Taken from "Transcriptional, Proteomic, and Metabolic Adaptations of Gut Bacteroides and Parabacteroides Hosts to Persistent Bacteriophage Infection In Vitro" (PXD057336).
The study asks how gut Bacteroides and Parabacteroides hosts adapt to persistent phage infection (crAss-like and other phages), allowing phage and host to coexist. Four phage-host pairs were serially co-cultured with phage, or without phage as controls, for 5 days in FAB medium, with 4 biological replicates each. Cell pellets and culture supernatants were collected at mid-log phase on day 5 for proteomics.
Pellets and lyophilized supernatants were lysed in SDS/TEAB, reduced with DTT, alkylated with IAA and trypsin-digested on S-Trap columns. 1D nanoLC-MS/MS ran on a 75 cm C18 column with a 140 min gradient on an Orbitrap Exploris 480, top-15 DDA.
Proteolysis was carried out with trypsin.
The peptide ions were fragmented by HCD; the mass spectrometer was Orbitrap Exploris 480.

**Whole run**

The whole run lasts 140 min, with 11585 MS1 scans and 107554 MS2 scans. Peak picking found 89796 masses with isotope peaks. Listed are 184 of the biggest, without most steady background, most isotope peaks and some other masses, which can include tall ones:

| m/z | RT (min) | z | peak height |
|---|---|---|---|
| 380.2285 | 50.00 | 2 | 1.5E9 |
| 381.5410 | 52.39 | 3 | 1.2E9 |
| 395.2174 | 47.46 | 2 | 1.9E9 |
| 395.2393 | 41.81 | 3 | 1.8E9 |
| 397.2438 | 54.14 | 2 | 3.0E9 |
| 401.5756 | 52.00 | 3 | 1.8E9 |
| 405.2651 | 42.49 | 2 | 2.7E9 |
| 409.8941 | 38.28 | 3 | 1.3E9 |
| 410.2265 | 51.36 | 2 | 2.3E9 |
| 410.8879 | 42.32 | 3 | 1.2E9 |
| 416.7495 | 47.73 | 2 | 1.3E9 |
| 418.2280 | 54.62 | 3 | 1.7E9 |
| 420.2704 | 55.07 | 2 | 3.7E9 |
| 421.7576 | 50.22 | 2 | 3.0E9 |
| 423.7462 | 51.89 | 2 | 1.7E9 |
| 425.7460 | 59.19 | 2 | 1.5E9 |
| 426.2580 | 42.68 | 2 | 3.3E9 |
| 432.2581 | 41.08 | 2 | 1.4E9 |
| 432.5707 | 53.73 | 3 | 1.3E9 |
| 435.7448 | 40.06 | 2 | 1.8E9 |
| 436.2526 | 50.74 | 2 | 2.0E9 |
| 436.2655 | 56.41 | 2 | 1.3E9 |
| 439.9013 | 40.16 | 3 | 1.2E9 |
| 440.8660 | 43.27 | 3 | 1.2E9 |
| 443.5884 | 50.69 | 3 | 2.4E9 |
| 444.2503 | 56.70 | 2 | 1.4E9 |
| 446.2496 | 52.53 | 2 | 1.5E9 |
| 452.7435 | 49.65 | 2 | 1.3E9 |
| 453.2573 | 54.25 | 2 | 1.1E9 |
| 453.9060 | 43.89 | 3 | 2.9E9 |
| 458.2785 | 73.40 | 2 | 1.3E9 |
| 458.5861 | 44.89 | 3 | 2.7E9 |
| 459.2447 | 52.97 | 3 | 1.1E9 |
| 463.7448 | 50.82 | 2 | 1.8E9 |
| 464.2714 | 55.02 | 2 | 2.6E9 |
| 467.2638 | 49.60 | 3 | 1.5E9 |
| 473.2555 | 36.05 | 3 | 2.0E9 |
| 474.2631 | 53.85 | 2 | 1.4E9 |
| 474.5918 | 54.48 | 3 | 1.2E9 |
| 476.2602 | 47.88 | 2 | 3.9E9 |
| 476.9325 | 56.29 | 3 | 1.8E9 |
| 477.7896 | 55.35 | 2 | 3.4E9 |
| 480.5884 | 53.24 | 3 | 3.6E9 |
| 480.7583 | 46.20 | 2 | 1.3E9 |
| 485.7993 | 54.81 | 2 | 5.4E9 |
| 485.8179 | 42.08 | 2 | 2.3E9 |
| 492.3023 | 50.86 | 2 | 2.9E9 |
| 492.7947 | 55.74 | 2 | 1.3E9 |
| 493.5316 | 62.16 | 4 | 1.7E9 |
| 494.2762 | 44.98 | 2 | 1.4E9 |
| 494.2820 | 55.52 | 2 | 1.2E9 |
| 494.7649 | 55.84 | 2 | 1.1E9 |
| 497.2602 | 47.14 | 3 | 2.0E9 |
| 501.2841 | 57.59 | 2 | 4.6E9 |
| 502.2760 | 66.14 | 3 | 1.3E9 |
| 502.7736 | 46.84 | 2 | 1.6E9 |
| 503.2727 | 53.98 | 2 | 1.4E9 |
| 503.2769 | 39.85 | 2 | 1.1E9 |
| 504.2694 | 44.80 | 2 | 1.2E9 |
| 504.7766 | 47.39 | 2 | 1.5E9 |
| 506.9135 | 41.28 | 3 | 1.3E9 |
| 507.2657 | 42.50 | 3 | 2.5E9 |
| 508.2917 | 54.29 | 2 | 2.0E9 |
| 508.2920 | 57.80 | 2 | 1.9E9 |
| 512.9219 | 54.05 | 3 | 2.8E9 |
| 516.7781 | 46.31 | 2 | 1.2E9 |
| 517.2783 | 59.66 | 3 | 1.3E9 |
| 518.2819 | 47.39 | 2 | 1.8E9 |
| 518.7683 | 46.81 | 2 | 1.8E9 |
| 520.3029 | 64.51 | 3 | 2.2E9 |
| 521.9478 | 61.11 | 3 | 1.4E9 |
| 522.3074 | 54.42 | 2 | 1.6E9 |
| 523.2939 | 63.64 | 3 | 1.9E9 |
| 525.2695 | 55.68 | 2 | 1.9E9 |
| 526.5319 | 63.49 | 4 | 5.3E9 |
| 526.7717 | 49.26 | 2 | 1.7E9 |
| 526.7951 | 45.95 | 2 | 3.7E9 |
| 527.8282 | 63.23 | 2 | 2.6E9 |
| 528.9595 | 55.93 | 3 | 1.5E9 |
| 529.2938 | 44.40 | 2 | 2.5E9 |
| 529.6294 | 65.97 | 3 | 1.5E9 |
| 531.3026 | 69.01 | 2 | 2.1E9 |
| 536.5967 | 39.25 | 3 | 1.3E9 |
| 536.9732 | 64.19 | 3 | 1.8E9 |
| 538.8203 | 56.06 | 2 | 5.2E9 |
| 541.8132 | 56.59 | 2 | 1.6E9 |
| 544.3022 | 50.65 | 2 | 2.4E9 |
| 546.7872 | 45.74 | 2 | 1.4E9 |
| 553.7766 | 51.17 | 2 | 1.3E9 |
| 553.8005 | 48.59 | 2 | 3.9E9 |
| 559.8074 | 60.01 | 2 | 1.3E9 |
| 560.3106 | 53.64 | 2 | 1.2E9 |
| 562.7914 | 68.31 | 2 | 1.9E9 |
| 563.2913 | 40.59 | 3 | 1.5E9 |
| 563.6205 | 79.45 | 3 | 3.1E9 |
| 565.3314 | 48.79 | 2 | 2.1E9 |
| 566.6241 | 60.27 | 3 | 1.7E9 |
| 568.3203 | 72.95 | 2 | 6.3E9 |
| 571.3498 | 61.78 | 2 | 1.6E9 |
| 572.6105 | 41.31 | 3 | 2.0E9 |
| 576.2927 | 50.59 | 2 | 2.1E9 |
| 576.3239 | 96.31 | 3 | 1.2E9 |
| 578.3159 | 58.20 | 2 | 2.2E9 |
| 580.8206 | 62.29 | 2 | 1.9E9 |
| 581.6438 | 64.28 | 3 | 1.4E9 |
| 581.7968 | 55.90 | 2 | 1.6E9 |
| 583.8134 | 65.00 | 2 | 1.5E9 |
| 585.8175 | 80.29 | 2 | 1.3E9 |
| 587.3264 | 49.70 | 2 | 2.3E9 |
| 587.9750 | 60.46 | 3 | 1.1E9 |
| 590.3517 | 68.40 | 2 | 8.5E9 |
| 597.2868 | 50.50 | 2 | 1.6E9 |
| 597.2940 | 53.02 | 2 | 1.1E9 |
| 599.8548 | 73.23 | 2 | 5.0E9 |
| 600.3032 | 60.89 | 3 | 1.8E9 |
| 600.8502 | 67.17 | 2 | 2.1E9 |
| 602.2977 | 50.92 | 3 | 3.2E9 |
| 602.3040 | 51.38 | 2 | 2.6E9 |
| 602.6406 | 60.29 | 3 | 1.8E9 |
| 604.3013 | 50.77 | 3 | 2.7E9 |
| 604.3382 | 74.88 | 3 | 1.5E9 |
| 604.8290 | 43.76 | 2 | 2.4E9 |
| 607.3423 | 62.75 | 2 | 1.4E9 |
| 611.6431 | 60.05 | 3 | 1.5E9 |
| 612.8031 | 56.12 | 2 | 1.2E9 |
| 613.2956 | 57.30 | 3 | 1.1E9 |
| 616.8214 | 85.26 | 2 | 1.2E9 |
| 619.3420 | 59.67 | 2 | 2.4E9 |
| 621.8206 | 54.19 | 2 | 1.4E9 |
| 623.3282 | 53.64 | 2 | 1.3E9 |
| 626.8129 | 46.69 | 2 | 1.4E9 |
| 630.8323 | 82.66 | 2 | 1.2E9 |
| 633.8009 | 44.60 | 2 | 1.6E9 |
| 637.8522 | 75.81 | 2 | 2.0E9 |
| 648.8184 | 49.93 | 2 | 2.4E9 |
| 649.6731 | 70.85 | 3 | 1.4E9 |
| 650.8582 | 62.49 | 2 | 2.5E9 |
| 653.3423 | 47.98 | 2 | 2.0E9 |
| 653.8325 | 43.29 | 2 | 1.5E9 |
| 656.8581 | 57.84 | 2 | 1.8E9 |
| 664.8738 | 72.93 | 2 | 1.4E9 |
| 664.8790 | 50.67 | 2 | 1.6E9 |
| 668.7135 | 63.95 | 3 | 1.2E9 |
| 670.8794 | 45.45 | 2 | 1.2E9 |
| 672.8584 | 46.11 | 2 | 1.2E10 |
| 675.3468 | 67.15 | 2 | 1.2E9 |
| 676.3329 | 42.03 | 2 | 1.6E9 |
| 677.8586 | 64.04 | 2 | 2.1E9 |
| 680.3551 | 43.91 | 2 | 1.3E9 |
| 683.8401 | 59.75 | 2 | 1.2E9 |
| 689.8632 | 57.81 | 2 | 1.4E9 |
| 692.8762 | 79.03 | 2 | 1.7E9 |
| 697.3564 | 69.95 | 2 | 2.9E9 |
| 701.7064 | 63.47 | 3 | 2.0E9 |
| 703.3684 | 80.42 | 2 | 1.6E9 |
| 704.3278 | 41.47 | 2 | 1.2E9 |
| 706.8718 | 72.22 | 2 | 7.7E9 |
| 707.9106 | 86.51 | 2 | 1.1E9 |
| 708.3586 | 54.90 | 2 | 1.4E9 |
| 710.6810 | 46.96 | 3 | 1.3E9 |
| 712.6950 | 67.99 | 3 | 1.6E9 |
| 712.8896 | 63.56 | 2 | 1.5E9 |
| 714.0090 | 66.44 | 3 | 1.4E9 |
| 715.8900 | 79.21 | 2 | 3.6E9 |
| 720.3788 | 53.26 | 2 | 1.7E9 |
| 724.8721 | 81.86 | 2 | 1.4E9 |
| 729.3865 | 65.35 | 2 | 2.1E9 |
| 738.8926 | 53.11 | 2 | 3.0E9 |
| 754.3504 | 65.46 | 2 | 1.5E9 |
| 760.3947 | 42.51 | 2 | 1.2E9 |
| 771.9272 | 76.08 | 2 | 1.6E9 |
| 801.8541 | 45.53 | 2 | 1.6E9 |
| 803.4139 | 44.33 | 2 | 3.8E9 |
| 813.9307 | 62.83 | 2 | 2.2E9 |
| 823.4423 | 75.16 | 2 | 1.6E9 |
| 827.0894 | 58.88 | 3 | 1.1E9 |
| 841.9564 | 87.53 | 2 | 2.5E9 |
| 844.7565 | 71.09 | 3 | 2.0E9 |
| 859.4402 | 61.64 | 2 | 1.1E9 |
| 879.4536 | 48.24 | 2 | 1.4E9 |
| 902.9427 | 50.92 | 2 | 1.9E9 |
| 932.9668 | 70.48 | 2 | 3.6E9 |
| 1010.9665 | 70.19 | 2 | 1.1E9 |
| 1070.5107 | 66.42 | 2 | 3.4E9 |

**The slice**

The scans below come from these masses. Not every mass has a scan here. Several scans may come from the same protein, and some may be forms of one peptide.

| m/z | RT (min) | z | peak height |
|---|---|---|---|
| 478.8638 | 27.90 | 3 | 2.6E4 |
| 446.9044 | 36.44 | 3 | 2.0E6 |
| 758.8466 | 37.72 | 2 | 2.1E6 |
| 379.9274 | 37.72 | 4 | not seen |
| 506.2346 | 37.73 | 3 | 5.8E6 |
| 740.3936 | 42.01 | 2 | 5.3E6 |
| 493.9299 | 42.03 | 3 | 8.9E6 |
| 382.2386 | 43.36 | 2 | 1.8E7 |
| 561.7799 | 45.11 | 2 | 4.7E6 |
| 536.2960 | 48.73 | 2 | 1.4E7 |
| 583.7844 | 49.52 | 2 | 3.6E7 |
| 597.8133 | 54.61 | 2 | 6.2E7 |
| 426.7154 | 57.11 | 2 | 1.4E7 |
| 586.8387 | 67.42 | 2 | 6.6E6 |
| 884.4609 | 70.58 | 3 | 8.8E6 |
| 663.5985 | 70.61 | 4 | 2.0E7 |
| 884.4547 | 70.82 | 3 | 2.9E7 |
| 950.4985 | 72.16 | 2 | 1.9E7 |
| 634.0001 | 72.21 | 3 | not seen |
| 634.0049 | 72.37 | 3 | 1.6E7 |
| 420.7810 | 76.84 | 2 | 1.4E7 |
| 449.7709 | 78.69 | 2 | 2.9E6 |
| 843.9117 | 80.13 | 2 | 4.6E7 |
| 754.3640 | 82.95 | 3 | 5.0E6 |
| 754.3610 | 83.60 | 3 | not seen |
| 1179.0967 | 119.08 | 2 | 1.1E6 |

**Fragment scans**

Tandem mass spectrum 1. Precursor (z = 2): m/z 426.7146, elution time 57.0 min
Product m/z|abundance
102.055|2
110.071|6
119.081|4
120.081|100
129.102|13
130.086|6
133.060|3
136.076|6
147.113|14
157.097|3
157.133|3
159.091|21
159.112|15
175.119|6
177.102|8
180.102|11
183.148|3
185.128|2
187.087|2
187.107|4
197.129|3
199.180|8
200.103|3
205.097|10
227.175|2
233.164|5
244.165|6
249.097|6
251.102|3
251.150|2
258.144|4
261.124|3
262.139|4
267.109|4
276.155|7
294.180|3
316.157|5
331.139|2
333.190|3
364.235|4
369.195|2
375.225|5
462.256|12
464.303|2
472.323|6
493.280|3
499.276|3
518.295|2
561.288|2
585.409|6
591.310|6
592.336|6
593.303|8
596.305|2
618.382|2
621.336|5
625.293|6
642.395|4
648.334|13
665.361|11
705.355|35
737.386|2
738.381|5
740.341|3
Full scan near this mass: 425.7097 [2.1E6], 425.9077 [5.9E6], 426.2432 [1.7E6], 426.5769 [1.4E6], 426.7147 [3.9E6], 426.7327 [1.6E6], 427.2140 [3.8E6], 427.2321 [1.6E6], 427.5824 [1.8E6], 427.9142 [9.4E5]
Proposed peptides:
1) FGWSVEK - 99%
Source protein: Flavin reductase family protein (DWZ32_07365, A0AB37MED6, Bacteroides intestinalis)
Peak assignments:
* 102.055 = immonium E
* 120.081 = immonium F
* 129.102 = y1-H2O
* 130.086 = y1-NH3
* 147.113 = y1
* 159.091 = immonium W
* 159.112 = int SV-CO
* 177.102 = a2
* 187.087 = b2-H2O
* 187.107 = int SV
* 205.097 = b2
* 258.144 = y2-H2O
* 276.155 = y2
* 316.157 = y5-NH3++
* 331.139 = int GWS
* 375.225 = y3
* 462.256 = y4
* 648.334 = y5
* 705.355 = y6

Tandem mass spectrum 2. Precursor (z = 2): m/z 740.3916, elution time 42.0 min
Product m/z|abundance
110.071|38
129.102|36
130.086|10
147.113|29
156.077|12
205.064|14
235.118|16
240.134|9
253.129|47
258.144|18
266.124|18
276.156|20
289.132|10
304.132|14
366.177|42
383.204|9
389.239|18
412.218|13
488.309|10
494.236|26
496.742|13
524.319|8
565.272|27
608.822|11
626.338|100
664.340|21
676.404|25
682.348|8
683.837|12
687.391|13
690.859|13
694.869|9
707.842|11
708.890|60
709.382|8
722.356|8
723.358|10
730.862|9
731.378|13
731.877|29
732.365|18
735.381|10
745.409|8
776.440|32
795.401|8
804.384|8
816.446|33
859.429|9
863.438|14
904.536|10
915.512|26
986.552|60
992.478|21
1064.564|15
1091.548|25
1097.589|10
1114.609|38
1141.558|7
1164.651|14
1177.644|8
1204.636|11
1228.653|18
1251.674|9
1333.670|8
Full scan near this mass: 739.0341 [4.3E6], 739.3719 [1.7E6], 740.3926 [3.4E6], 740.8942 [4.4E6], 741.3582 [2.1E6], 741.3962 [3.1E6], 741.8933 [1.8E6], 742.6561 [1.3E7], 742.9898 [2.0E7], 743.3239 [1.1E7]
Proposed peptides:
1) VEHQAVAQEVIEK - 99%
Source protein: Methylmalonyl Co-A mutase-associated GTPase MeaB (meaB, A0A4Q5HDL9, Bacteroides intestinalis)
Peak assignments:
* 110.071 = immonium H
* 129.102 = y1-H2O
* 130.086 = y1-NH3
* 147.113 = y1
* 258.144 = y2-H2O
* 266.124 = int HQ
* 276.156 = y2
* 366.177 = b3
* 389.239 = y3
* 488.309 = y4
* 494.236 = b4
* 496.742 = b9++
* 565.272 = b5
* 626.338 = y11++
* 664.340 = b6
* 682.348 = y12-NH3++
* 690.859 = y12++
* 731.877 = p-NH3++
* 735.381 = b7
* 745.409 = y6
* 816.446 = y7
* 863.438 = b8
* 915.512 = y8
* 986.552 = y9
* 992.478 = b9
* 1091.548 = b10
* 1097.589 = y10-NH3
* 1114.609 = y10
* 1204.636 = b11
* 1251.674 = y11
* 1333.670 = b12

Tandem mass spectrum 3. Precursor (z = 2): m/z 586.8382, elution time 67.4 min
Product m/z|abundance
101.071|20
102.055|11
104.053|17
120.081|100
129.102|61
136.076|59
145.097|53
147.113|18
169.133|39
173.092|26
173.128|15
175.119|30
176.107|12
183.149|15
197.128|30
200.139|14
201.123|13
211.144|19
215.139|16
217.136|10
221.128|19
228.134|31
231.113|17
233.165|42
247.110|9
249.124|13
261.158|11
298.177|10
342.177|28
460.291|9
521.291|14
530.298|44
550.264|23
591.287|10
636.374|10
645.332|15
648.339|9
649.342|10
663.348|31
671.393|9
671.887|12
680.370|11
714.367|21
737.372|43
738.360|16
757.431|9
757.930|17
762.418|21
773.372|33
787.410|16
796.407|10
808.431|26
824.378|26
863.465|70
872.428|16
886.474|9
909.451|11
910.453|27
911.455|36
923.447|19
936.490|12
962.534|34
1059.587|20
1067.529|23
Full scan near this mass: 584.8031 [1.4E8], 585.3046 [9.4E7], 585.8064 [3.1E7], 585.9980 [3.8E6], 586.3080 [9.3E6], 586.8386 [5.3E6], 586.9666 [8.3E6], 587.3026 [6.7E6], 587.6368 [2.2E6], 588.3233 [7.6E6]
Proposed peptides:
1) IPVTVLGQMSK - 99%
Source protein: Glycosyltransferase (DWZ32_11655, A0AB37MCQ5, Bacteroides intestinalis)
Peak assignments:
* 101.071 = immonium Q
* 104.053 = immonium M
* 129.102 = y1-H2O
* 147.113 = y1
* 183.149 = a2
* 211.144 = b2
* 298.177 = int PVT
* 521.291 = y10-H2O++
* 530.298 = y10++
* 550.264 = y5
* 645.332 = y6-H2O
* 663.348 = y6
* 762.418 = y7
* 863.465 = y8
* 962.534 = y9
* 1059.587 = y10
Probably mixed in: TAYDKIMQAGGYVSVR, 3+, precursor 586.96. Ions: b2 173.092, y1 175.119, y6 680.370, y8 808.431, y9 936.490, y10 1067.529

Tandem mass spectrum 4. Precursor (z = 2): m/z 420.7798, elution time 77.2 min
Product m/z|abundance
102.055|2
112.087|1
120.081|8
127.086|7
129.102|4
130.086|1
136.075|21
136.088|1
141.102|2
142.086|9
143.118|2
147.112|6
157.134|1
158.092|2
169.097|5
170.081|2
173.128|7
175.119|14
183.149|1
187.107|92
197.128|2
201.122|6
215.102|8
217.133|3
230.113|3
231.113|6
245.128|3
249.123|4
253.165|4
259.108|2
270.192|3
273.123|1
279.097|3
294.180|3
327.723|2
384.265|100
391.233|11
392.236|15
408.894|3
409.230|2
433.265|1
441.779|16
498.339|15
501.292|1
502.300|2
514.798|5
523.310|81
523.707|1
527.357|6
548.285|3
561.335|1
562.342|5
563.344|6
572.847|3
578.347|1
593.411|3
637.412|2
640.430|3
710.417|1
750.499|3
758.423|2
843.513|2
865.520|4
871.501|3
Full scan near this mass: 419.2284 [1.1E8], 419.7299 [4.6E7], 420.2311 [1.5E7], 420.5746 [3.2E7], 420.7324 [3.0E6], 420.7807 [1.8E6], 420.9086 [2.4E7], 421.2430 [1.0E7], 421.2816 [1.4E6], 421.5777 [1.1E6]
Proposed peptides:
1) SLLPIGLK - 90%
Source protein: Putative FAD-binding dehydrogenase (BILFYP9_04463, A0A6N2XB47, Bacteroides intestinalis)
Peak assignments:
* 129.102 = y1-H2O
* 130.086 = y1-NH3
* 147.112 = y1
* 173.128 = a2
* 201.122 = b2
* 527.357 = y5
* 563.344 = b6-H2O
* 640.430 = y6

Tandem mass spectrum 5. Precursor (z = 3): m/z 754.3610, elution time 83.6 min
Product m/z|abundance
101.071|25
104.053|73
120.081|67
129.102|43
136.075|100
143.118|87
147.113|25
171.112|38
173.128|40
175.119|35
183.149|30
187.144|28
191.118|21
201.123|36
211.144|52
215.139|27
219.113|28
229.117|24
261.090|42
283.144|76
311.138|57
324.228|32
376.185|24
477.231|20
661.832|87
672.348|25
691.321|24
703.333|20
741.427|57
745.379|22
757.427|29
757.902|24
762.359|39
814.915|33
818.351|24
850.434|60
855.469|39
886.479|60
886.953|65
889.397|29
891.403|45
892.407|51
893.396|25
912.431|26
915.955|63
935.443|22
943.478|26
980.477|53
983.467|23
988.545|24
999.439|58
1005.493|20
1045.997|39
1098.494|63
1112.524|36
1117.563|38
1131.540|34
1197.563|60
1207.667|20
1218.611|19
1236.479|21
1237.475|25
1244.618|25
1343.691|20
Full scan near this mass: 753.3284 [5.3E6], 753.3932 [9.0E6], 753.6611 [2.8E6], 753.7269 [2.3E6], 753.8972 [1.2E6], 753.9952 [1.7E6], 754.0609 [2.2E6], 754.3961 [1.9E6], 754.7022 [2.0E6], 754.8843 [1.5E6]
Proposed peptides:
1) GIMEMADGIVINKADGDNLER - 90%
Source protein: Methylmalonyl Co-A mutase-associated GTPase MeaB (meaB, A0A4Q5HDL9, Bacteroides intestinalis)
Peak assignments:
* 104.053 = immonium M
* 143.118 = a2
* 171.112 = b2
* 175.119 = y1
* 672.348 = y12++
* 703.333 = y6
* 814.915 = y15++
* 850.434 = y16++
* 889.397 = y8
* 915.955 = y17++
* 980.477 = y18++
* 1045.997 = y19++
* 1131.540 = y10
* 1343.691 = y12
Probably mixed in: YDTMHGQFDGTIEADVENSK, 3+, precursor 752.99. Ions: y1 147.113, y4 477.231, y6 691.321, y7 762.359, y8 891.403

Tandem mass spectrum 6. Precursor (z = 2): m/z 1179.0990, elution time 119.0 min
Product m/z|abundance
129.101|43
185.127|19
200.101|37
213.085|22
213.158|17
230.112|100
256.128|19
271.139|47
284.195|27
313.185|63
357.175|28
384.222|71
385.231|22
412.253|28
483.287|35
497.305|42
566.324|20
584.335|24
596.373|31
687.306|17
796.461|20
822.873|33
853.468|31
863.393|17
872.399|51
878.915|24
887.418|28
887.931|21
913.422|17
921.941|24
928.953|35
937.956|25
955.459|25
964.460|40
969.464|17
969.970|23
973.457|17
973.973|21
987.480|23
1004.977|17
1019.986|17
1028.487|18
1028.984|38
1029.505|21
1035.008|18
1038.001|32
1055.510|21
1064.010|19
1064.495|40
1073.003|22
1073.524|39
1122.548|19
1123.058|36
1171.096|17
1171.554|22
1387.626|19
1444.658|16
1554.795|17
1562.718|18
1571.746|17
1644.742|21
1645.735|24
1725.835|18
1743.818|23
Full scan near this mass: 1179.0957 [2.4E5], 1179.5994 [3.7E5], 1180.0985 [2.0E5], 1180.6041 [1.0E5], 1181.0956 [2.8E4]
Proposed peptides: none found

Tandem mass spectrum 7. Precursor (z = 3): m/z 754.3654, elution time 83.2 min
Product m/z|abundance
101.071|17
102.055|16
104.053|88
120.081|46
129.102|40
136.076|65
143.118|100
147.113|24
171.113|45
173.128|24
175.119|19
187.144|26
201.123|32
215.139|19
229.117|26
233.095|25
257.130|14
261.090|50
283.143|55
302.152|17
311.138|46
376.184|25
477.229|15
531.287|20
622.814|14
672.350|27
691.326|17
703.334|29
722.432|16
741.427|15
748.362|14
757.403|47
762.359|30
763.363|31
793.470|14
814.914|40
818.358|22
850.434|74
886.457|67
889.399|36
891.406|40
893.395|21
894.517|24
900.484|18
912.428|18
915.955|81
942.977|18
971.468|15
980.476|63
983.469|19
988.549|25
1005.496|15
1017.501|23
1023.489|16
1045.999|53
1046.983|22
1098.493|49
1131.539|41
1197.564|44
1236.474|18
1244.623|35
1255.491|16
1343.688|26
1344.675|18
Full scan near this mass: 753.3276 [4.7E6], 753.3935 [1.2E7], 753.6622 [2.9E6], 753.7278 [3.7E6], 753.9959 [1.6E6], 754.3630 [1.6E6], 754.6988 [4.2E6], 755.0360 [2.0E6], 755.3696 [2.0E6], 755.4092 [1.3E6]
Same precursor as scan 5 and at about the same time. The peaks in common include that scan's y10, y12, y12++, y15++, y16++, y17++, y18++ and y19++.
Proposed peptides:
1) GIMEMADGIVINKADGDNLER - 99%
Source protein: Methylmalonyl Co-A mutase-associated GTPase MeaB (meaB, A0A4Q5HDL9, Bacteroides intestinalis)
Peak assignments:
* 102.055 = immonium E
* 104.053 = immonium M
* 143.118 = a2
* 171.113 = b2
* 175.119 = y1
* 233.095 = int ME-CO
* 261.090 = int ME
* 302.152 = b3
* 531.287 = y4
* 622.814 = y11++
* 672.350 = y12++
* 703.334 = y6
* 748.362 = p-H2O+++
* 757.403 = y14++
* 814.914 = y15++
* 818.358 = y7
* 850.434 = y16++
* 889.399 = y8
* 915.955 = y17++
* 971.468 = y18-H2O++
* 980.476 = y18++
* 1017.501 = y9
* 1045.999 = y19++
* 1131.539 = y10
* 1343.688 = y12
Probably mixed in: YDTMHGQFDGTIEADVENSK, 3+, precursor 752.99. Ions: y1 147.113, y4 477.229, y6 691.326, y7 762.359, y8 891.406

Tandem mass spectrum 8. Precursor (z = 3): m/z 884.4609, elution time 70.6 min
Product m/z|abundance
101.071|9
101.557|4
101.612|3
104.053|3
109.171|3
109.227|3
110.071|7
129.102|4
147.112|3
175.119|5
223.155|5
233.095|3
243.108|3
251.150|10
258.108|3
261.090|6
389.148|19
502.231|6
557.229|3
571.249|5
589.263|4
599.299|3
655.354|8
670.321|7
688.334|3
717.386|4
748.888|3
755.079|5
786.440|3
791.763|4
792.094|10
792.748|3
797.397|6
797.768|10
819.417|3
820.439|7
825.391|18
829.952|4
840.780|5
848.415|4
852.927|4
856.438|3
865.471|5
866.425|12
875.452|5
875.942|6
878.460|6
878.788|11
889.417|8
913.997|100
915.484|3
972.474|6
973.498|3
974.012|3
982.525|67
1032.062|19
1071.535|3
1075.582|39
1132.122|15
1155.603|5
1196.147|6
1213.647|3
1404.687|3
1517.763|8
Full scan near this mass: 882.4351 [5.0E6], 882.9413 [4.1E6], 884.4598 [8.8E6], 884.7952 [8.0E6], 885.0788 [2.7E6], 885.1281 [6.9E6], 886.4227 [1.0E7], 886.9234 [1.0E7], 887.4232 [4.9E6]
Proposed peptides:
1) MEQLSVHPASFIRPSPSAGSLGGVAR - 90%
Source protein: Methylmalonyl Co-A mutase-associated GTPase MeaB (meaB, A0A4Q5HDL9, Bacteroides intestinalis)
Peak assignments:
* 101.071 = immonium Q
* 104.053 = immonium M
* 110.071 = immonium H
* 175.119 = y1
* 233.095 = a2
* 258.108 = int EQ
* 261.090 = b2
* 389.148 = b3
* 502.231 = b4
* 571.249 = b5-H2O
* 589.263 = b5
* 670.321 = b6-H2O
* 688.334 = b6
* 748.888 = b13++
* 755.079 = y23+++
* 786.440 = y16++
* 797.397 = a7
* 797.768 = y24+++
* 825.391 = b7
* 829.952 = y17++
* 840.780 = y25+++
* 865.471 = y18++
* 878.460 = p-H2O+++
* 878.788 = p-NH3+++
* 913.997 = y19++
* 974.012 = y20-NH3++
* 982.525 = y20++
* 1032.062 = y21++
* 1075.582 = y22++
* 1132.122 = y23++
* 1155.603 = y13
* 1196.147 = y24++

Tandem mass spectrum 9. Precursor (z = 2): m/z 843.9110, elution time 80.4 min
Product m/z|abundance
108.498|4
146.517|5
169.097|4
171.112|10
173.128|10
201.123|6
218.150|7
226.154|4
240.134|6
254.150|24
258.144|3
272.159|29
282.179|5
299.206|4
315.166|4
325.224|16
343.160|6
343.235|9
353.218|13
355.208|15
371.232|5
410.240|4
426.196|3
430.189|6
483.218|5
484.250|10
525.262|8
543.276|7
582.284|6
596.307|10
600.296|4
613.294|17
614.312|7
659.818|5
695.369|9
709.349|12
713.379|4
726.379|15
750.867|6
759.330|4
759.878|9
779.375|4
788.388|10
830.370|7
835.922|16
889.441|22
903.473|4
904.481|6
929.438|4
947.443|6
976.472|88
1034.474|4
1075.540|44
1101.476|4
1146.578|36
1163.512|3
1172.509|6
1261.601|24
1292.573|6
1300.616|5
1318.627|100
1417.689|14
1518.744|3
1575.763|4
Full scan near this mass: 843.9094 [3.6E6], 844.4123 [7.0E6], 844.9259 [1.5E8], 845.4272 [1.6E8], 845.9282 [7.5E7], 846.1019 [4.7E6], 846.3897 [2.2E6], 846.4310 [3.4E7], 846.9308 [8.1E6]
Proposed peptides:
1) APLIEESPLC[+57.0215]IEC[+57.0215]R - 90%
Source protein: Flavin reductase family protein (DWZ32_07365, A0AB37MED6, Bacteroides intestinalis)
Peak assignments:
* 169.097 = b2
* 282.179 = b3
* 750.867 = y12-H2O++
* 759.878 = y12++
* 929.438 = y7-H2O
* 947.443 = y7
* 1034.474 = y8
* 1163.512 = y9
* 1292.573 = y10
* 1518.744 = y12

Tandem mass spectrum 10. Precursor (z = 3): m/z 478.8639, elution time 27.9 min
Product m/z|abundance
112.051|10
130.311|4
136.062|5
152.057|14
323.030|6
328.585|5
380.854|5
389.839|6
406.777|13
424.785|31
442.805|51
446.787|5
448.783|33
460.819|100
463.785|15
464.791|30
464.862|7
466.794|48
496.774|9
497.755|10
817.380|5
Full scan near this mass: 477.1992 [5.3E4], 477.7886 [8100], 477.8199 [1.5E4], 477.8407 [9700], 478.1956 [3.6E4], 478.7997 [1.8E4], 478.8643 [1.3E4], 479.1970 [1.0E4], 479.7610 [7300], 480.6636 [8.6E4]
Proposed peptides:
1) [+42.0106]-MEHPENSEEYK - 35%
Source protein: a variant or close relative of Methylmalonyl Co-A mutase-associated GTPase MeaB (meaB, A0A4Q5HDL9, Bacteroides intestinalis), if the peptide is right
Peak assignments: no ion series assigned

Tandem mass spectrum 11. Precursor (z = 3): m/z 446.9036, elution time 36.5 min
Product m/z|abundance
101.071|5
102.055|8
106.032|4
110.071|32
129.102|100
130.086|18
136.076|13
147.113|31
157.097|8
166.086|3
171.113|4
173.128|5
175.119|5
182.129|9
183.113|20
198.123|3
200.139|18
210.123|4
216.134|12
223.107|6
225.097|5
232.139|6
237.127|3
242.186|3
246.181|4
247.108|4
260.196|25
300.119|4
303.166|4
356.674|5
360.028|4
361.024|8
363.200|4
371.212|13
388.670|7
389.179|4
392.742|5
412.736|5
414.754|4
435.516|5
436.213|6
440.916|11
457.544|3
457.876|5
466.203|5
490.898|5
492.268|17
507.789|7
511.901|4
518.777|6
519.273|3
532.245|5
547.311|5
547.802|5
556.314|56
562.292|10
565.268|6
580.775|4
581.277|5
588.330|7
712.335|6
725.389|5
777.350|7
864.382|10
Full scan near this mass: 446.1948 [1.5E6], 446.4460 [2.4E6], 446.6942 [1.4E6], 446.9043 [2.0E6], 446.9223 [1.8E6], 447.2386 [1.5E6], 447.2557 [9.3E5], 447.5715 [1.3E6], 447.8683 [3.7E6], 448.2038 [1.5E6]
Proposed peptides:
1) SKSPDVHNVDIK - 99%
Source protein: Putative FAD-binding dehydrogenase (BILFYP9_04463, A0A6N2XB47, Bacteroides intestinalis)
Peak assignments:
* 110.071 = immonium H
* 129.102 = y1-H2O
* 130.086 = y1-NH3
* 147.113 = y1
* 198.123 = b2-H2O
* 216.134 = b2
* 242.186 = y2-H2O
* 260.196 = y2
* 300.119 = int SPD
* 303.166 = b3
* 363.200 = y6++
* 412.736 = y7++
* 466.203 = int DVHN
* 518.777 = y9++
* 562.292 = y10++
* 588.330 = y5
* 725.389 = y6

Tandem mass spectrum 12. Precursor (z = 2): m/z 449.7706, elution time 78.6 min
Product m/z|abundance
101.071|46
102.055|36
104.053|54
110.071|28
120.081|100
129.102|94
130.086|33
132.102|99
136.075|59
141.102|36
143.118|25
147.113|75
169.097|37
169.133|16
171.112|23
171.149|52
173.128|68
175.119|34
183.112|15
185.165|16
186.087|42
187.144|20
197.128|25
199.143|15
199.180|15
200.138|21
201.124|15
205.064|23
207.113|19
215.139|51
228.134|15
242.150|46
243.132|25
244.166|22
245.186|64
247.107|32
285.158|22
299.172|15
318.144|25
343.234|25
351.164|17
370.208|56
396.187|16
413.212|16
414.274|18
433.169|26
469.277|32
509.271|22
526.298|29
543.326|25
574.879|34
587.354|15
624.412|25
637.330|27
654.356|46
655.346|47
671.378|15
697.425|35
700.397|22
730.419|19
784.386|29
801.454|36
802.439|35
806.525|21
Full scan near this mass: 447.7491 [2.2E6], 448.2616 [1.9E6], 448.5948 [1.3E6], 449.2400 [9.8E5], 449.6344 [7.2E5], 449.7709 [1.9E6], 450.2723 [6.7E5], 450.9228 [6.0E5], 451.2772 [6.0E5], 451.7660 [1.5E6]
Proposed peptides:
1) LQQVGQLL - 99%
Source protein: Putative FAD-binding dehydrogenase (BILFYP9_04463, A0A6N2XB47, Bacteroides intestinalis)
Peak assignments:
* 101.071 = immonium Q
* 132.102 = y1
* 242.150 = b2
* 245.186 = y2
* 370.208 = b3
* 469.277 = b4
* 509.271 = b5-NH3
* 526.298 = b5
* 637.330 = b6-NH3
* 654.356 = b6

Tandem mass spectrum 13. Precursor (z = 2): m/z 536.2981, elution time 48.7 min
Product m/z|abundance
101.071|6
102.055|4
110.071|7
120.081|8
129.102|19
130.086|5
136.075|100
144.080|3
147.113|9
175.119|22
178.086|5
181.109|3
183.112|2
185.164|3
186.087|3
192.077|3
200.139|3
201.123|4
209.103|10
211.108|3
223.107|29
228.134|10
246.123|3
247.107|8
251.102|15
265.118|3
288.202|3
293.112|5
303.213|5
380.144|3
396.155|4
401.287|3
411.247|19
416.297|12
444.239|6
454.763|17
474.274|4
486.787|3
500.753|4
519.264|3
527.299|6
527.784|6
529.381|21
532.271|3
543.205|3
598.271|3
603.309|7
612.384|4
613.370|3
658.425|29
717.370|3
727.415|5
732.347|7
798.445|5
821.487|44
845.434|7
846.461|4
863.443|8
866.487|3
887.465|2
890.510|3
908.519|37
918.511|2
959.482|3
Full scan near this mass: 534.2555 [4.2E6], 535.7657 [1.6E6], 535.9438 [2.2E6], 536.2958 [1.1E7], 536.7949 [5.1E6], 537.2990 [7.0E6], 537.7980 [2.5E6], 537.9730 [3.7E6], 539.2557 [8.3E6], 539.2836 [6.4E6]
Proposed peptides:
1) YSYEILKR - 90%
Source protein: Flavin reductase family protein (DWZ32_07365, A0AB37MED6, Bacteroides intestinalis)
Peak assignments:
* 102.055 = immonium E
* 136.075 = immonium Y
* 175.119 = y1
* 223.107 = a2
* 251.102 = b2
* 265.118 = int YE-CO
* 293.112 = int YE
* 303.213 = y2
* 380.144 = int SYE
* 396.155 = b3-H2O
* 411.247 = y6++
* 416.297 = y3
* 454.763 = y7++
* 527.784 = p-NH3++
* 529.381 = y4
* 543.205 = b4
* 658.425 = y5
* 821.487 = y6
* 890.510 = y7-H2O
* 908.519 = y7

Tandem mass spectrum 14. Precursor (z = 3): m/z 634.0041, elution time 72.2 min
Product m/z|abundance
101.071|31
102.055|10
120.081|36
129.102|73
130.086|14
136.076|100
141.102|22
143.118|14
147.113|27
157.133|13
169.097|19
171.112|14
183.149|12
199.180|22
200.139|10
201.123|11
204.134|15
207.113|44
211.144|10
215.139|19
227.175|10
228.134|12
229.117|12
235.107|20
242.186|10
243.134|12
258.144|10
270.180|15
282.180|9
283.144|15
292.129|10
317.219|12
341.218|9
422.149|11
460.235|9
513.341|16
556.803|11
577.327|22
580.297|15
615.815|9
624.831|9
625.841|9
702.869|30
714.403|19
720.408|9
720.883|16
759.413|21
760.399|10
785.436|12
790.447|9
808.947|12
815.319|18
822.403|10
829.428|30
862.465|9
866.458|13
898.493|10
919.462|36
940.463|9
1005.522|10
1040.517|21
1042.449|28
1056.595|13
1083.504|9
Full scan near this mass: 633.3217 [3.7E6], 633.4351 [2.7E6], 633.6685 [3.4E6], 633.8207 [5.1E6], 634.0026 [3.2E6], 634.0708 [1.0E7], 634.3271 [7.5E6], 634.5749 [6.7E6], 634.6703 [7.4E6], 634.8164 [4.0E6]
Proposed peptides:
1) GLVVNAGIEQPSSVNPYR - 60%
Source protein: Methylmalonyl Co-A mutase-associated GTPase MeaB (meaB, A0A4Q5HDL9, Bacteroides intestinalis), if the peptide is right
Peak assignments:
* 101.071 = immonium Q
* 102.055 = immonium E
* 136.076 = immonium Y
* 143.118 = a2
* 171.112 = b2
* 242.186 = a3
* 270.180 = b3
* 460.235 = y8++
* 822.403 = y7
* 919.462 = y8

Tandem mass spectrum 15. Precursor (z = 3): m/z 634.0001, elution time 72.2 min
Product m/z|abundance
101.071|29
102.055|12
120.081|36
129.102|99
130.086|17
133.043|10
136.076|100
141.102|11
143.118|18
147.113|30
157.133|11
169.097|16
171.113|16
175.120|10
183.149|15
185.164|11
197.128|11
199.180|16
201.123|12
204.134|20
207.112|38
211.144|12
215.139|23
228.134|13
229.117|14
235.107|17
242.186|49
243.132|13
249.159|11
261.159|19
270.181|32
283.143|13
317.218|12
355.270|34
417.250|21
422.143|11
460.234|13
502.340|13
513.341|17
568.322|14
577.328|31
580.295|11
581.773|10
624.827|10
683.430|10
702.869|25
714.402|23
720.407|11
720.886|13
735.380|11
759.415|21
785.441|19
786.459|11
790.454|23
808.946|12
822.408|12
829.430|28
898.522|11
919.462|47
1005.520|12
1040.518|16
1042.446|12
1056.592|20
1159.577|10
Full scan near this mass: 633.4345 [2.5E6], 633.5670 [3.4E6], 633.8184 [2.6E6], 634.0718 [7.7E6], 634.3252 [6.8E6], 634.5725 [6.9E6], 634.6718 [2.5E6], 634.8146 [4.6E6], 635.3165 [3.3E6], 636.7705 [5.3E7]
Proposed peptides:
1) GLVVNAGIEQPSSVNPYR - 90%
Source protein: Methylmalonyl Co-A mutase-associated GTPase MeaB (meaB, A0A4Q5HDL9, Bacteroides intestinalis)
Peak assignments:
* 101.071 = immonium Q
* 102.055 = immonium E
* 136.076 = immonium Y
* 143.118 = a2
* 171.113 = b2
* 175.120 = y1
* 242.186 = a3
* 270.181 = b3
* 460.234 = y8++
* 735.380 = y6
* 822.408 = y7
* 919.462 = y8
Probably mixed in: LPGTLAPELVEK, 2+, precursor 633.87. Ions: y1 147.113, b2 211.144, y6 714.402, y7 785.441, y8 898.522, y10 1056.592

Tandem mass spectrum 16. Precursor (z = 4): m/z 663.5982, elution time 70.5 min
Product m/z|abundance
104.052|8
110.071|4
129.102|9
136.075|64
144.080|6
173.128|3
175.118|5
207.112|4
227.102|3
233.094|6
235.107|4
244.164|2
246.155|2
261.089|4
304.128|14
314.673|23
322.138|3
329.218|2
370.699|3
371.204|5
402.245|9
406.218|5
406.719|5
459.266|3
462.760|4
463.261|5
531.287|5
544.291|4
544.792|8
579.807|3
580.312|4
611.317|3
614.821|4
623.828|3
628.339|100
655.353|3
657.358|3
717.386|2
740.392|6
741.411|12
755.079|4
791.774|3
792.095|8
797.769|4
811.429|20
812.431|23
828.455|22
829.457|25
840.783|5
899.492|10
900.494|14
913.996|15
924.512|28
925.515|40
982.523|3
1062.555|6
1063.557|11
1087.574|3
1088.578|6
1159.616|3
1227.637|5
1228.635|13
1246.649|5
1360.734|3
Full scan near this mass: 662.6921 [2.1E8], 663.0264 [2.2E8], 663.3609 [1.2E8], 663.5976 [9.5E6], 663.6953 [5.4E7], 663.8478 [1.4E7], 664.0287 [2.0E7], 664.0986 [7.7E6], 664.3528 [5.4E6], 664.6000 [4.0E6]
Same neutral mass as scan 8, in a different charge state and at about the same time. Recurring here: scan 8's b2, y1, y19++, y20++, y23+++, y24+++ and y25+++.
Proposed peptides:
1) MEQLSVHPASFIRPSPSAGSLGGVAR - 90%
Source protein: Methylmalonyl Co-A mutase-associated GTPase MeaB (meaB, A0A4Q5HDL9, Bacteroides intestinalis)
Peak assignments:
* 104.052 = immonium M
* 110.071 = immonium H
* 175.118 = y1
* 233.094 = a2
* 246.155 = y2
* 261.089 = b2
* 402.245 = y4
* 459.266 = y5
* 655.353 = y20+++
* 717.386 = y22+++
* 755.079 = y23+++
* 797.769 = y24+++
* 840.783 = y25+++
* 913.996 = y19++
* 982.523 = y20++

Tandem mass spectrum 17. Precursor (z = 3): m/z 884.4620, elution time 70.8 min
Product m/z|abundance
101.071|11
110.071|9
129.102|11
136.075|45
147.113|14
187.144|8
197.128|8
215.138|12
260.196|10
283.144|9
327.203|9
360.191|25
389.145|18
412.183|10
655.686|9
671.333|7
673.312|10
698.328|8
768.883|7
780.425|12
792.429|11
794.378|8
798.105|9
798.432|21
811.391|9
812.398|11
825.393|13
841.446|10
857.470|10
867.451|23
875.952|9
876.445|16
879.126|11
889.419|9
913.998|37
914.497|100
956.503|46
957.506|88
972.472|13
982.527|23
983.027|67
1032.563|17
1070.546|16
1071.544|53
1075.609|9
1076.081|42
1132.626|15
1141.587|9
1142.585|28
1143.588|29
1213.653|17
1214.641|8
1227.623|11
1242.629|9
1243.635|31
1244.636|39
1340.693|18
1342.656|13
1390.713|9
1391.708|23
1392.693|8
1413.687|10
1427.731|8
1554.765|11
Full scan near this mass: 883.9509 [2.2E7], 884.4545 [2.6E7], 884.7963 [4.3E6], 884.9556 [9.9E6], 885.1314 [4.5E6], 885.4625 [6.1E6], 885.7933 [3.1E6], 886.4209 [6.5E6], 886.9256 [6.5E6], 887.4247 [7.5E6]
Same precursor as scan 8 and at about the same time. Recurring here: scan 8's b3, b7, y19++ and y20++.
Proposed peptides:
1) MEQLSVHPASFIRPSPSAGSLGGVAR - 60%
Source protein: Methylmalonyl Co-A mutase-associated GTPase MeaB (meaB, A0A4Q5HDL9, Bacteroides intestinalis), if the peptide is right
Peak assignments:
* 101.071 = immonium Q
* 110.071 = immonium H
* 389.145 = b3
* 825.393 = b7
* 913.998 = y19++
* 982.527 = y20++
Probably mixed in: ITYFTANPNGEAEVIK, 2+, precursor 883.95. Ions: y1 147.113, b2 215.138, y2 260.196, y9 956.503, y10 1070.546, y11 1141.587, y12 1242.629

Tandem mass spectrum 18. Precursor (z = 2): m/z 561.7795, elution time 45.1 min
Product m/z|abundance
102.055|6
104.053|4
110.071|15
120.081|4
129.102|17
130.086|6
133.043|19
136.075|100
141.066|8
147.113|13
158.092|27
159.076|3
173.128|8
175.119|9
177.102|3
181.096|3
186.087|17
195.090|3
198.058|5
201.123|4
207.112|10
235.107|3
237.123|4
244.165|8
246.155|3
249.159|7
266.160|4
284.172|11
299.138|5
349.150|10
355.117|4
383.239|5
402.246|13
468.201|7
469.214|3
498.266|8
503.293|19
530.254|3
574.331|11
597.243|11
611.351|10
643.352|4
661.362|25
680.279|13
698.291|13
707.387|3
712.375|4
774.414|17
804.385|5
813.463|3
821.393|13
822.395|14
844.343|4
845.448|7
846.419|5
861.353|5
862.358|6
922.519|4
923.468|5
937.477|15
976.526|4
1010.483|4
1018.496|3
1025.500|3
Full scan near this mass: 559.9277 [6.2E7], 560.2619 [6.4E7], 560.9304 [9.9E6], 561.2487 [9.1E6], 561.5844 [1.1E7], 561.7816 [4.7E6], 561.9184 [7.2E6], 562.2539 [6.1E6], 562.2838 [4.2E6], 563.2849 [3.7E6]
Proposed peptides:
1) NAYYIDVHK - 99%
Source protein: Putative FAD-binding dehydrogenase (BILFYP9_04463, A0A6N2XB47, Bacteroides intestinalis)
Peak assignments:
* 110.071 = immonium H
* 129.102 = y1-H2O
* 130.086 = y1-NH3
* 136.075 = immonium Y
* 147.113 = y1
* 158.092 = a2
* 186.087 = b2
* 207.112 = int AY-CO
* 235.107 = int AY
* 266.160 = y2-H2O
* 284.172 = y2
* 349.150 = b3
* 383.239 = y3
* 498.266 = y4
* 611.351 = y5
* 774.414 = y6
* 937.477 = y7

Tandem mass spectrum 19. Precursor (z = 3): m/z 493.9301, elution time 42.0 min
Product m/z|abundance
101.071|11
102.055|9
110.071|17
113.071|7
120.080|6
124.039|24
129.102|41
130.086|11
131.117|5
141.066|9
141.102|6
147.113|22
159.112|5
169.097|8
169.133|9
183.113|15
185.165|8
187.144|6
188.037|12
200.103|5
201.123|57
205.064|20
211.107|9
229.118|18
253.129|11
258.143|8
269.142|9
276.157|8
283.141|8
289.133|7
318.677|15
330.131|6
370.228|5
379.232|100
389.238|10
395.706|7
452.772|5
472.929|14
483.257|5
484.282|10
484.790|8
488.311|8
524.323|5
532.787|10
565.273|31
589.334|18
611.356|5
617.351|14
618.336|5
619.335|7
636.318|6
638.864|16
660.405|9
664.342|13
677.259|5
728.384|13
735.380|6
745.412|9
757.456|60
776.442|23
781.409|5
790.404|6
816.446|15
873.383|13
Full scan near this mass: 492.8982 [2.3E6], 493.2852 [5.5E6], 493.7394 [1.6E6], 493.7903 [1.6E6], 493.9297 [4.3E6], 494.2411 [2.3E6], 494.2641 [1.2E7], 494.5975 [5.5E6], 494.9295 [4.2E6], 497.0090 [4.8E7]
Same neutral mass as scan 2, at another charge and at about the same time. Recurring here: scan 2's b6, b7, y1, y2, y3, y4, y6 and y7.
Proposed peptides:
1) VEHQAVAQEVIEK - 99%
Source protein: Methylmalonyl Co-A mutase-associated GTPase MeaB (meaB, A0A4Q5HDL9, Bacteroides intestinalis)
Peak assignments:
* 101.071 = immonium Q
* 102.055 = immonium E
* 110.071 = immonium H
* 129.102 = y1-H2O
* 130.086 = y1-NH3
* 147.113 = y1
* 201.123 = a2
* 211.107 = b2-H2O
* 229.118 = b2
* 258.143 = y2-H2O
* 276.157 = y2
* 283.141 = b5++
* 389.238 = y3
* 488.311 = y4
* 565.273 = b5
* 617.351 = y5
* 664.342 = b6
* 728.384 = y6-NH3
* 735.380 = b7
* 745.412 = y6
* 816.446 = y7

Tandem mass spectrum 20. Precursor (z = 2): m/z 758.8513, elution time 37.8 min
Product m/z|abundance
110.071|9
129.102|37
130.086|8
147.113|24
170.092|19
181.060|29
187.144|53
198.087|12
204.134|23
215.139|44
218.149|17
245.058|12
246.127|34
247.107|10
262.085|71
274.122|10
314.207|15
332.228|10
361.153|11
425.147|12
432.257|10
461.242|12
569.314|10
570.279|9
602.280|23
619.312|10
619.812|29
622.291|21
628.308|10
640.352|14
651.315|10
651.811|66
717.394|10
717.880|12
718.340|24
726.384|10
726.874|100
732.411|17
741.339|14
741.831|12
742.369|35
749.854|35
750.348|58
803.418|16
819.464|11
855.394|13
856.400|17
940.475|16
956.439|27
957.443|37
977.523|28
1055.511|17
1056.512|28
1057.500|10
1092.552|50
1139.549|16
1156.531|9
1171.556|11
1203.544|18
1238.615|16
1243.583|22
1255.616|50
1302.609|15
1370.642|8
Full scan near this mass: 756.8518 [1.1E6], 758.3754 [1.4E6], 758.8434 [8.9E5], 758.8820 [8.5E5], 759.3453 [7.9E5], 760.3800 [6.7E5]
Proposed peptides:
1) C[+57.0215]ISTDHYAHGSLR - 99%
Source protein: Putative FAD-binding dehydrogenase (BILFYP9_04463, A0A6N2XB47, Bacteroides intestinalis)
Peak assignments:
* 110.071 = immonium H
* 246.127 = a2
* 274.122 = b2
* 361.153 = b3
* 432.257 = y4
* 569.314 = y5
* 622.291 = y11++
* 640.352 = y6
* 749.854 = p-H2O++
* 803.418 = y7
* 940.475 = y8
* 1055.511 = y9
* 1243.583 = y11
Probably mixed in: TIVM[+15.9949]VTHNEEQAK, 2+, precursor 758.38. Ions: y1 147.113, b2 215.139, y2 218.149, b3 314.207, b4 461.242, y6 718.340, y7 855.394, y8 956.439

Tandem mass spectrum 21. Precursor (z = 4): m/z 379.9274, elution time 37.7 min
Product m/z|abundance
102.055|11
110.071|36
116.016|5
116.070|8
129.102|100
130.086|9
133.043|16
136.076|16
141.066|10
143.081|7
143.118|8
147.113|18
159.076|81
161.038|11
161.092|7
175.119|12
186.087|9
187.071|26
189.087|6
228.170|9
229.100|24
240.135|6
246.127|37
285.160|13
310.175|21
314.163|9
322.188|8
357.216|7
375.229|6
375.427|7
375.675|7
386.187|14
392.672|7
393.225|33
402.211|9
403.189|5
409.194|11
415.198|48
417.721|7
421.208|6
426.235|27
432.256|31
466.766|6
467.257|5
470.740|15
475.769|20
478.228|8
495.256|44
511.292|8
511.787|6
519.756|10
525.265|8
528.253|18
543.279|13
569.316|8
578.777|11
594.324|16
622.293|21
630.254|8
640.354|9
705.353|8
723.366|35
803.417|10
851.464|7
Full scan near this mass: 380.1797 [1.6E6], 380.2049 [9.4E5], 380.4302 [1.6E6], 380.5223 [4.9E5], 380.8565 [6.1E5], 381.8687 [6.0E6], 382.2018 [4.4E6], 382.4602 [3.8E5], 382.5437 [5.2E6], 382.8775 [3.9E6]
The same neutral mass as scan 20, in a different charge state and at about the same time. Shared peaks include that scan's y4, y5, y6, y7 and y11++.
Proposed peptides:
1) C[+57.0215]ISTDHYAHGSLR - 99%
Source protein: Putative FAD-binding dehydrogenase (BILFYP9_04463, A0A6N2XB47, Bacteroides intestinalis)
Peak assignments:
* 110.071 = immonium H
* 133.043 = a1
* 136.076 = immonium Y
* 175.119 = y1
* 246.127 = a2
* 285.160 = y5++
* 314.163 = y8+++
* 375.427 = p-H2O++++
* 375.675 = p-NH3++++
* 386.187 = y10+++
* 402.211 = y7++
* 415.198 = y11+++
* 432.256 = y4
* 470.740 = y8++
* 528.253 = y9++
* 569.316 = y5
* 578.777 = y10++
* 622.293 = y11++
* 640.354 = y6
* 803.417 = y7

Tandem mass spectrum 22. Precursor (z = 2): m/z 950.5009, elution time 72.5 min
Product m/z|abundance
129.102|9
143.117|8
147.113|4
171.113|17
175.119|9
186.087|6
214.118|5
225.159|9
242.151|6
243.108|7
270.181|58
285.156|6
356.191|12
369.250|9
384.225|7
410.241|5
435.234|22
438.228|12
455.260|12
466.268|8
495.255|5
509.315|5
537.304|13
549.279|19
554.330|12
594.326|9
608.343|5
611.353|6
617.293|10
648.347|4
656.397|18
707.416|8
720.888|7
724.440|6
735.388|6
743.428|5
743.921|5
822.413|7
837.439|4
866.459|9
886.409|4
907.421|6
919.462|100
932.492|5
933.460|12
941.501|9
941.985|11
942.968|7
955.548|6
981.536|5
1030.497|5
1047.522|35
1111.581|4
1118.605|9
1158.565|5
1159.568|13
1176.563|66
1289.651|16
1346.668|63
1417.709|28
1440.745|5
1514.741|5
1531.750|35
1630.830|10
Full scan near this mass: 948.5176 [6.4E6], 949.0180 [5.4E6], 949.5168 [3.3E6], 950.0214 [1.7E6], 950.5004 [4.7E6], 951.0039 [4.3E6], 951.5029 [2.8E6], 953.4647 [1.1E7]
Same neutral mass as scan 15, at another charge and at about the same time. Recurring here: that scan's b2, b3, y1, y7 and y8.
Proposed peptides:
1) GLVVNAGIEQPSSVNPYR - 99%
Source protein: Methylmalonyl Co-A mutase-associated GTPase MeaB (meaB, A0A4Q5HDL9, Bacteroides intestinalis)
Peak assignments:
* 143.117 = a2
* 171.113 = b2
* 175.119 = y1
* 186.087 = int NA
* 214.118 = int VN
* 242.151 = int AGI
* 243.108 = int NAG
* 270.181 = b3
* 285.156 = int VNA
* 356.191 = int NAGI
* 369.250 = b4
* 384.225 = int VVNA
* 435.234 = y3
* 466.268 = b5-NH3
* 537.304 = b6-NH3
* 549.279 = y4
* 554.330 = b6
* 594.326 = b7-NH3
* 611.353 = b7
* 648.347 = y5
* 724.440 = b8
* 822.413 = y7
* 919.462 = y8
* 941.501 = p-H2O++
* 941.985 = p-NH3++
* 981.536 = b10
* 1030.497 = y9-NH3
* 1047.522 = y9
* 1176.563 = y10
* 1289.651 = y11
* 1346.668 = y12
* 1417.709 = y13
* 1531.750 = y14
* 1630.830 = y15

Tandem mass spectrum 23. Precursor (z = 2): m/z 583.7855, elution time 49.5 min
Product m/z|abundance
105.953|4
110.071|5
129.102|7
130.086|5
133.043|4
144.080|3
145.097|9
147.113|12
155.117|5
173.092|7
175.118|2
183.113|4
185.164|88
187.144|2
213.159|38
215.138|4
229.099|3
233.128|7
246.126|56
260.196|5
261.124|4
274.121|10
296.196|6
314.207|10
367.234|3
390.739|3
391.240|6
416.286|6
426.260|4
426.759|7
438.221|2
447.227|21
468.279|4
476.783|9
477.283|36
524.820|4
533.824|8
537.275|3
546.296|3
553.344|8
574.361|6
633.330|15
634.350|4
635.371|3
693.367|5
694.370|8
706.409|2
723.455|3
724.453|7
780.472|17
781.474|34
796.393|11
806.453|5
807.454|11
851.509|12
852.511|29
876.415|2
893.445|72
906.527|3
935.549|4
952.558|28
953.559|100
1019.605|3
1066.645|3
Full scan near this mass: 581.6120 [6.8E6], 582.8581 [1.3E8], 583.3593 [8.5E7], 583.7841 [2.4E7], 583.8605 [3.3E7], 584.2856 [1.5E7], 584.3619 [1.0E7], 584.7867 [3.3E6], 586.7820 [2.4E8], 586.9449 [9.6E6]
Proposed peptides:
1) C[+57.0215]LPYSGNSIR - 99%
Source protein: Methylmalonyl Co-A mutase-associated GTPase MeaB (meaB, A0A4Q5HDL9, Bacteroides intestinalis)
Peak assignments:
* 133.043 = a1
* 175.118 = y1
* 246.126 = a2
* 274.121 = b2
* 438.221 = y8-H2O++
* 447.227 = y8++
* 546.296 = y5
* 633.330 = y6
* 796.393 = y7
* 876.415 = y8-NH3
* 893.445 = y8
Probably mixed in: VITAGGIHGVIK, 2+, precursor 582.86. Ions: y1 147.113, b2 213.159, y2 260.196, b3 314.207, y4 416.286, y5 553.344, y8 780.472, b9 806.453, y9 851.509, y10 952.558

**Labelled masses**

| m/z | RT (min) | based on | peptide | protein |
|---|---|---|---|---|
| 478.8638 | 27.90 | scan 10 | [+42.0106]-MEHPENSEEYK (only a guess) | a variant or close relative of meaB, if the peptide is right |
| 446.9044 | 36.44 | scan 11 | SKSPDVHNVDIK | Putative FAD-binding dehydrogenase (A0A6N2XB47) |
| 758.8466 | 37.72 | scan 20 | C[+57.0215]ISTDHYAHGSLR | Putative FAD-binding dehydrogenase (A0A6N2XB47) |
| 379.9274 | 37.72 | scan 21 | C[+57.0215]ISTDHYAHGSLR | Putative FAD-binding dehydrogenase (A0A6N2XB47) |
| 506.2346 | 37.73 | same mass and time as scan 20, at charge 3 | C[+57.0215]ISTDHYAHGSLR | Putative FAD-binding dehydrogenase (A0A6N2XB47) |
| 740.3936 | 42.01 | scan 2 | VEHQAVAQEVIEK | meaB |
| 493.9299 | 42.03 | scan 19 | VEHQAVAQEVIEK | meaB |
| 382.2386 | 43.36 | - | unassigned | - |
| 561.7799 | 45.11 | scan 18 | NAYYIDVHK | Putative FAD-binding dehydrogenase (A0A6N2XB47) |
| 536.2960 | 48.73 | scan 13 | YSYEILKR | Flavin reductase family protein (A0AB37MED6) |
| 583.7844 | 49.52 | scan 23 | C[+57.0215]LPYSGNSIR | meaB |
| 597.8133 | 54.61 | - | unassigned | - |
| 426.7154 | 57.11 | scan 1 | FGWSVEK | Flavin reductase family protein (A0AB37MED6) |
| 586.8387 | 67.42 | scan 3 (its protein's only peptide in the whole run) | IPVTVLGQMSK | Glycosyltransferase (A0AB37MCQ5) (rests on one peptide) |
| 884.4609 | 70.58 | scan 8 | MEQLSVHPASFIRPSPSAGSLGGVAR | meaB |
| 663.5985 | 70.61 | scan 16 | MEQLSVHPASFIRPSPSAGSLGGVAR | meaB |
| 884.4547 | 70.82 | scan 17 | MEQLSVHPASFIRPSPSAGSLGGVAR (uncertain) | meaB, if the peptide is right |
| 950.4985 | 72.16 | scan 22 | GLVVNAGIEQPSSVNPYR | meaB |
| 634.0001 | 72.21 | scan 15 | GLVVNAGIEQPSSVNPYR | meaB |
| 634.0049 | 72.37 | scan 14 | GLVVNAGIEQPSSVNPYR (uncertain) | meaB, if the peptide is right |
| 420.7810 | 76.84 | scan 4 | SLLPIGLK | Putative FAD-binding dehydrogenase (A0A6N2XB47) |
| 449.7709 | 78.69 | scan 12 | LQQVGQLL | Putative FAD-binding dehydrogenase (A0A6N2XB47) |
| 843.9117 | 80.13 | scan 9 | APLIEESPLC[+57.0215]IEC[+57.0215]R | Flavin reductase family protein (A0AB37MED6) |
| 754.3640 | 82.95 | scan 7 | GIMEMADGIVINKADGDNLER | meaB |
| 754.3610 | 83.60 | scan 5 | GIMEMADGIVINKADGDNLER | meaB |
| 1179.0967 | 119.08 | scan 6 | unassigned | - |

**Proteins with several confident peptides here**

- Scans 1, 9 and 13: 3 peptides of Flavin reductase family protein (DWZ32_07365, A0AB37MED6, Bacteroides intestinalis). These scans cover residues 55-62, 108-121 and 180-186 of its 188 residues.
- Scans 2, 5, 7, 8, 15, 16, 19, 22 and 23: 5 peptides of Methylmalonyl Co-A mutase-associated GTPase MeaB (meaB, A0A4Q5HDL9, Bacteroides intestinalis). These scans cover residues 12-29, 67-89, 142-167 and 223-243 of its 366 residues. Scans 10, 14 and 17 may belong here too.
- Scans 4, 11, 12, 18, 20 and 21: 5 peptides of Putative FAD-binding dehydrogenase (BILFYP9_04463, A0A6N2XB47, Bacteroides intestinalis). These scans cover residues 360-368, 389-396, 404-416, 438-449 and 455-462 of its 462 residues.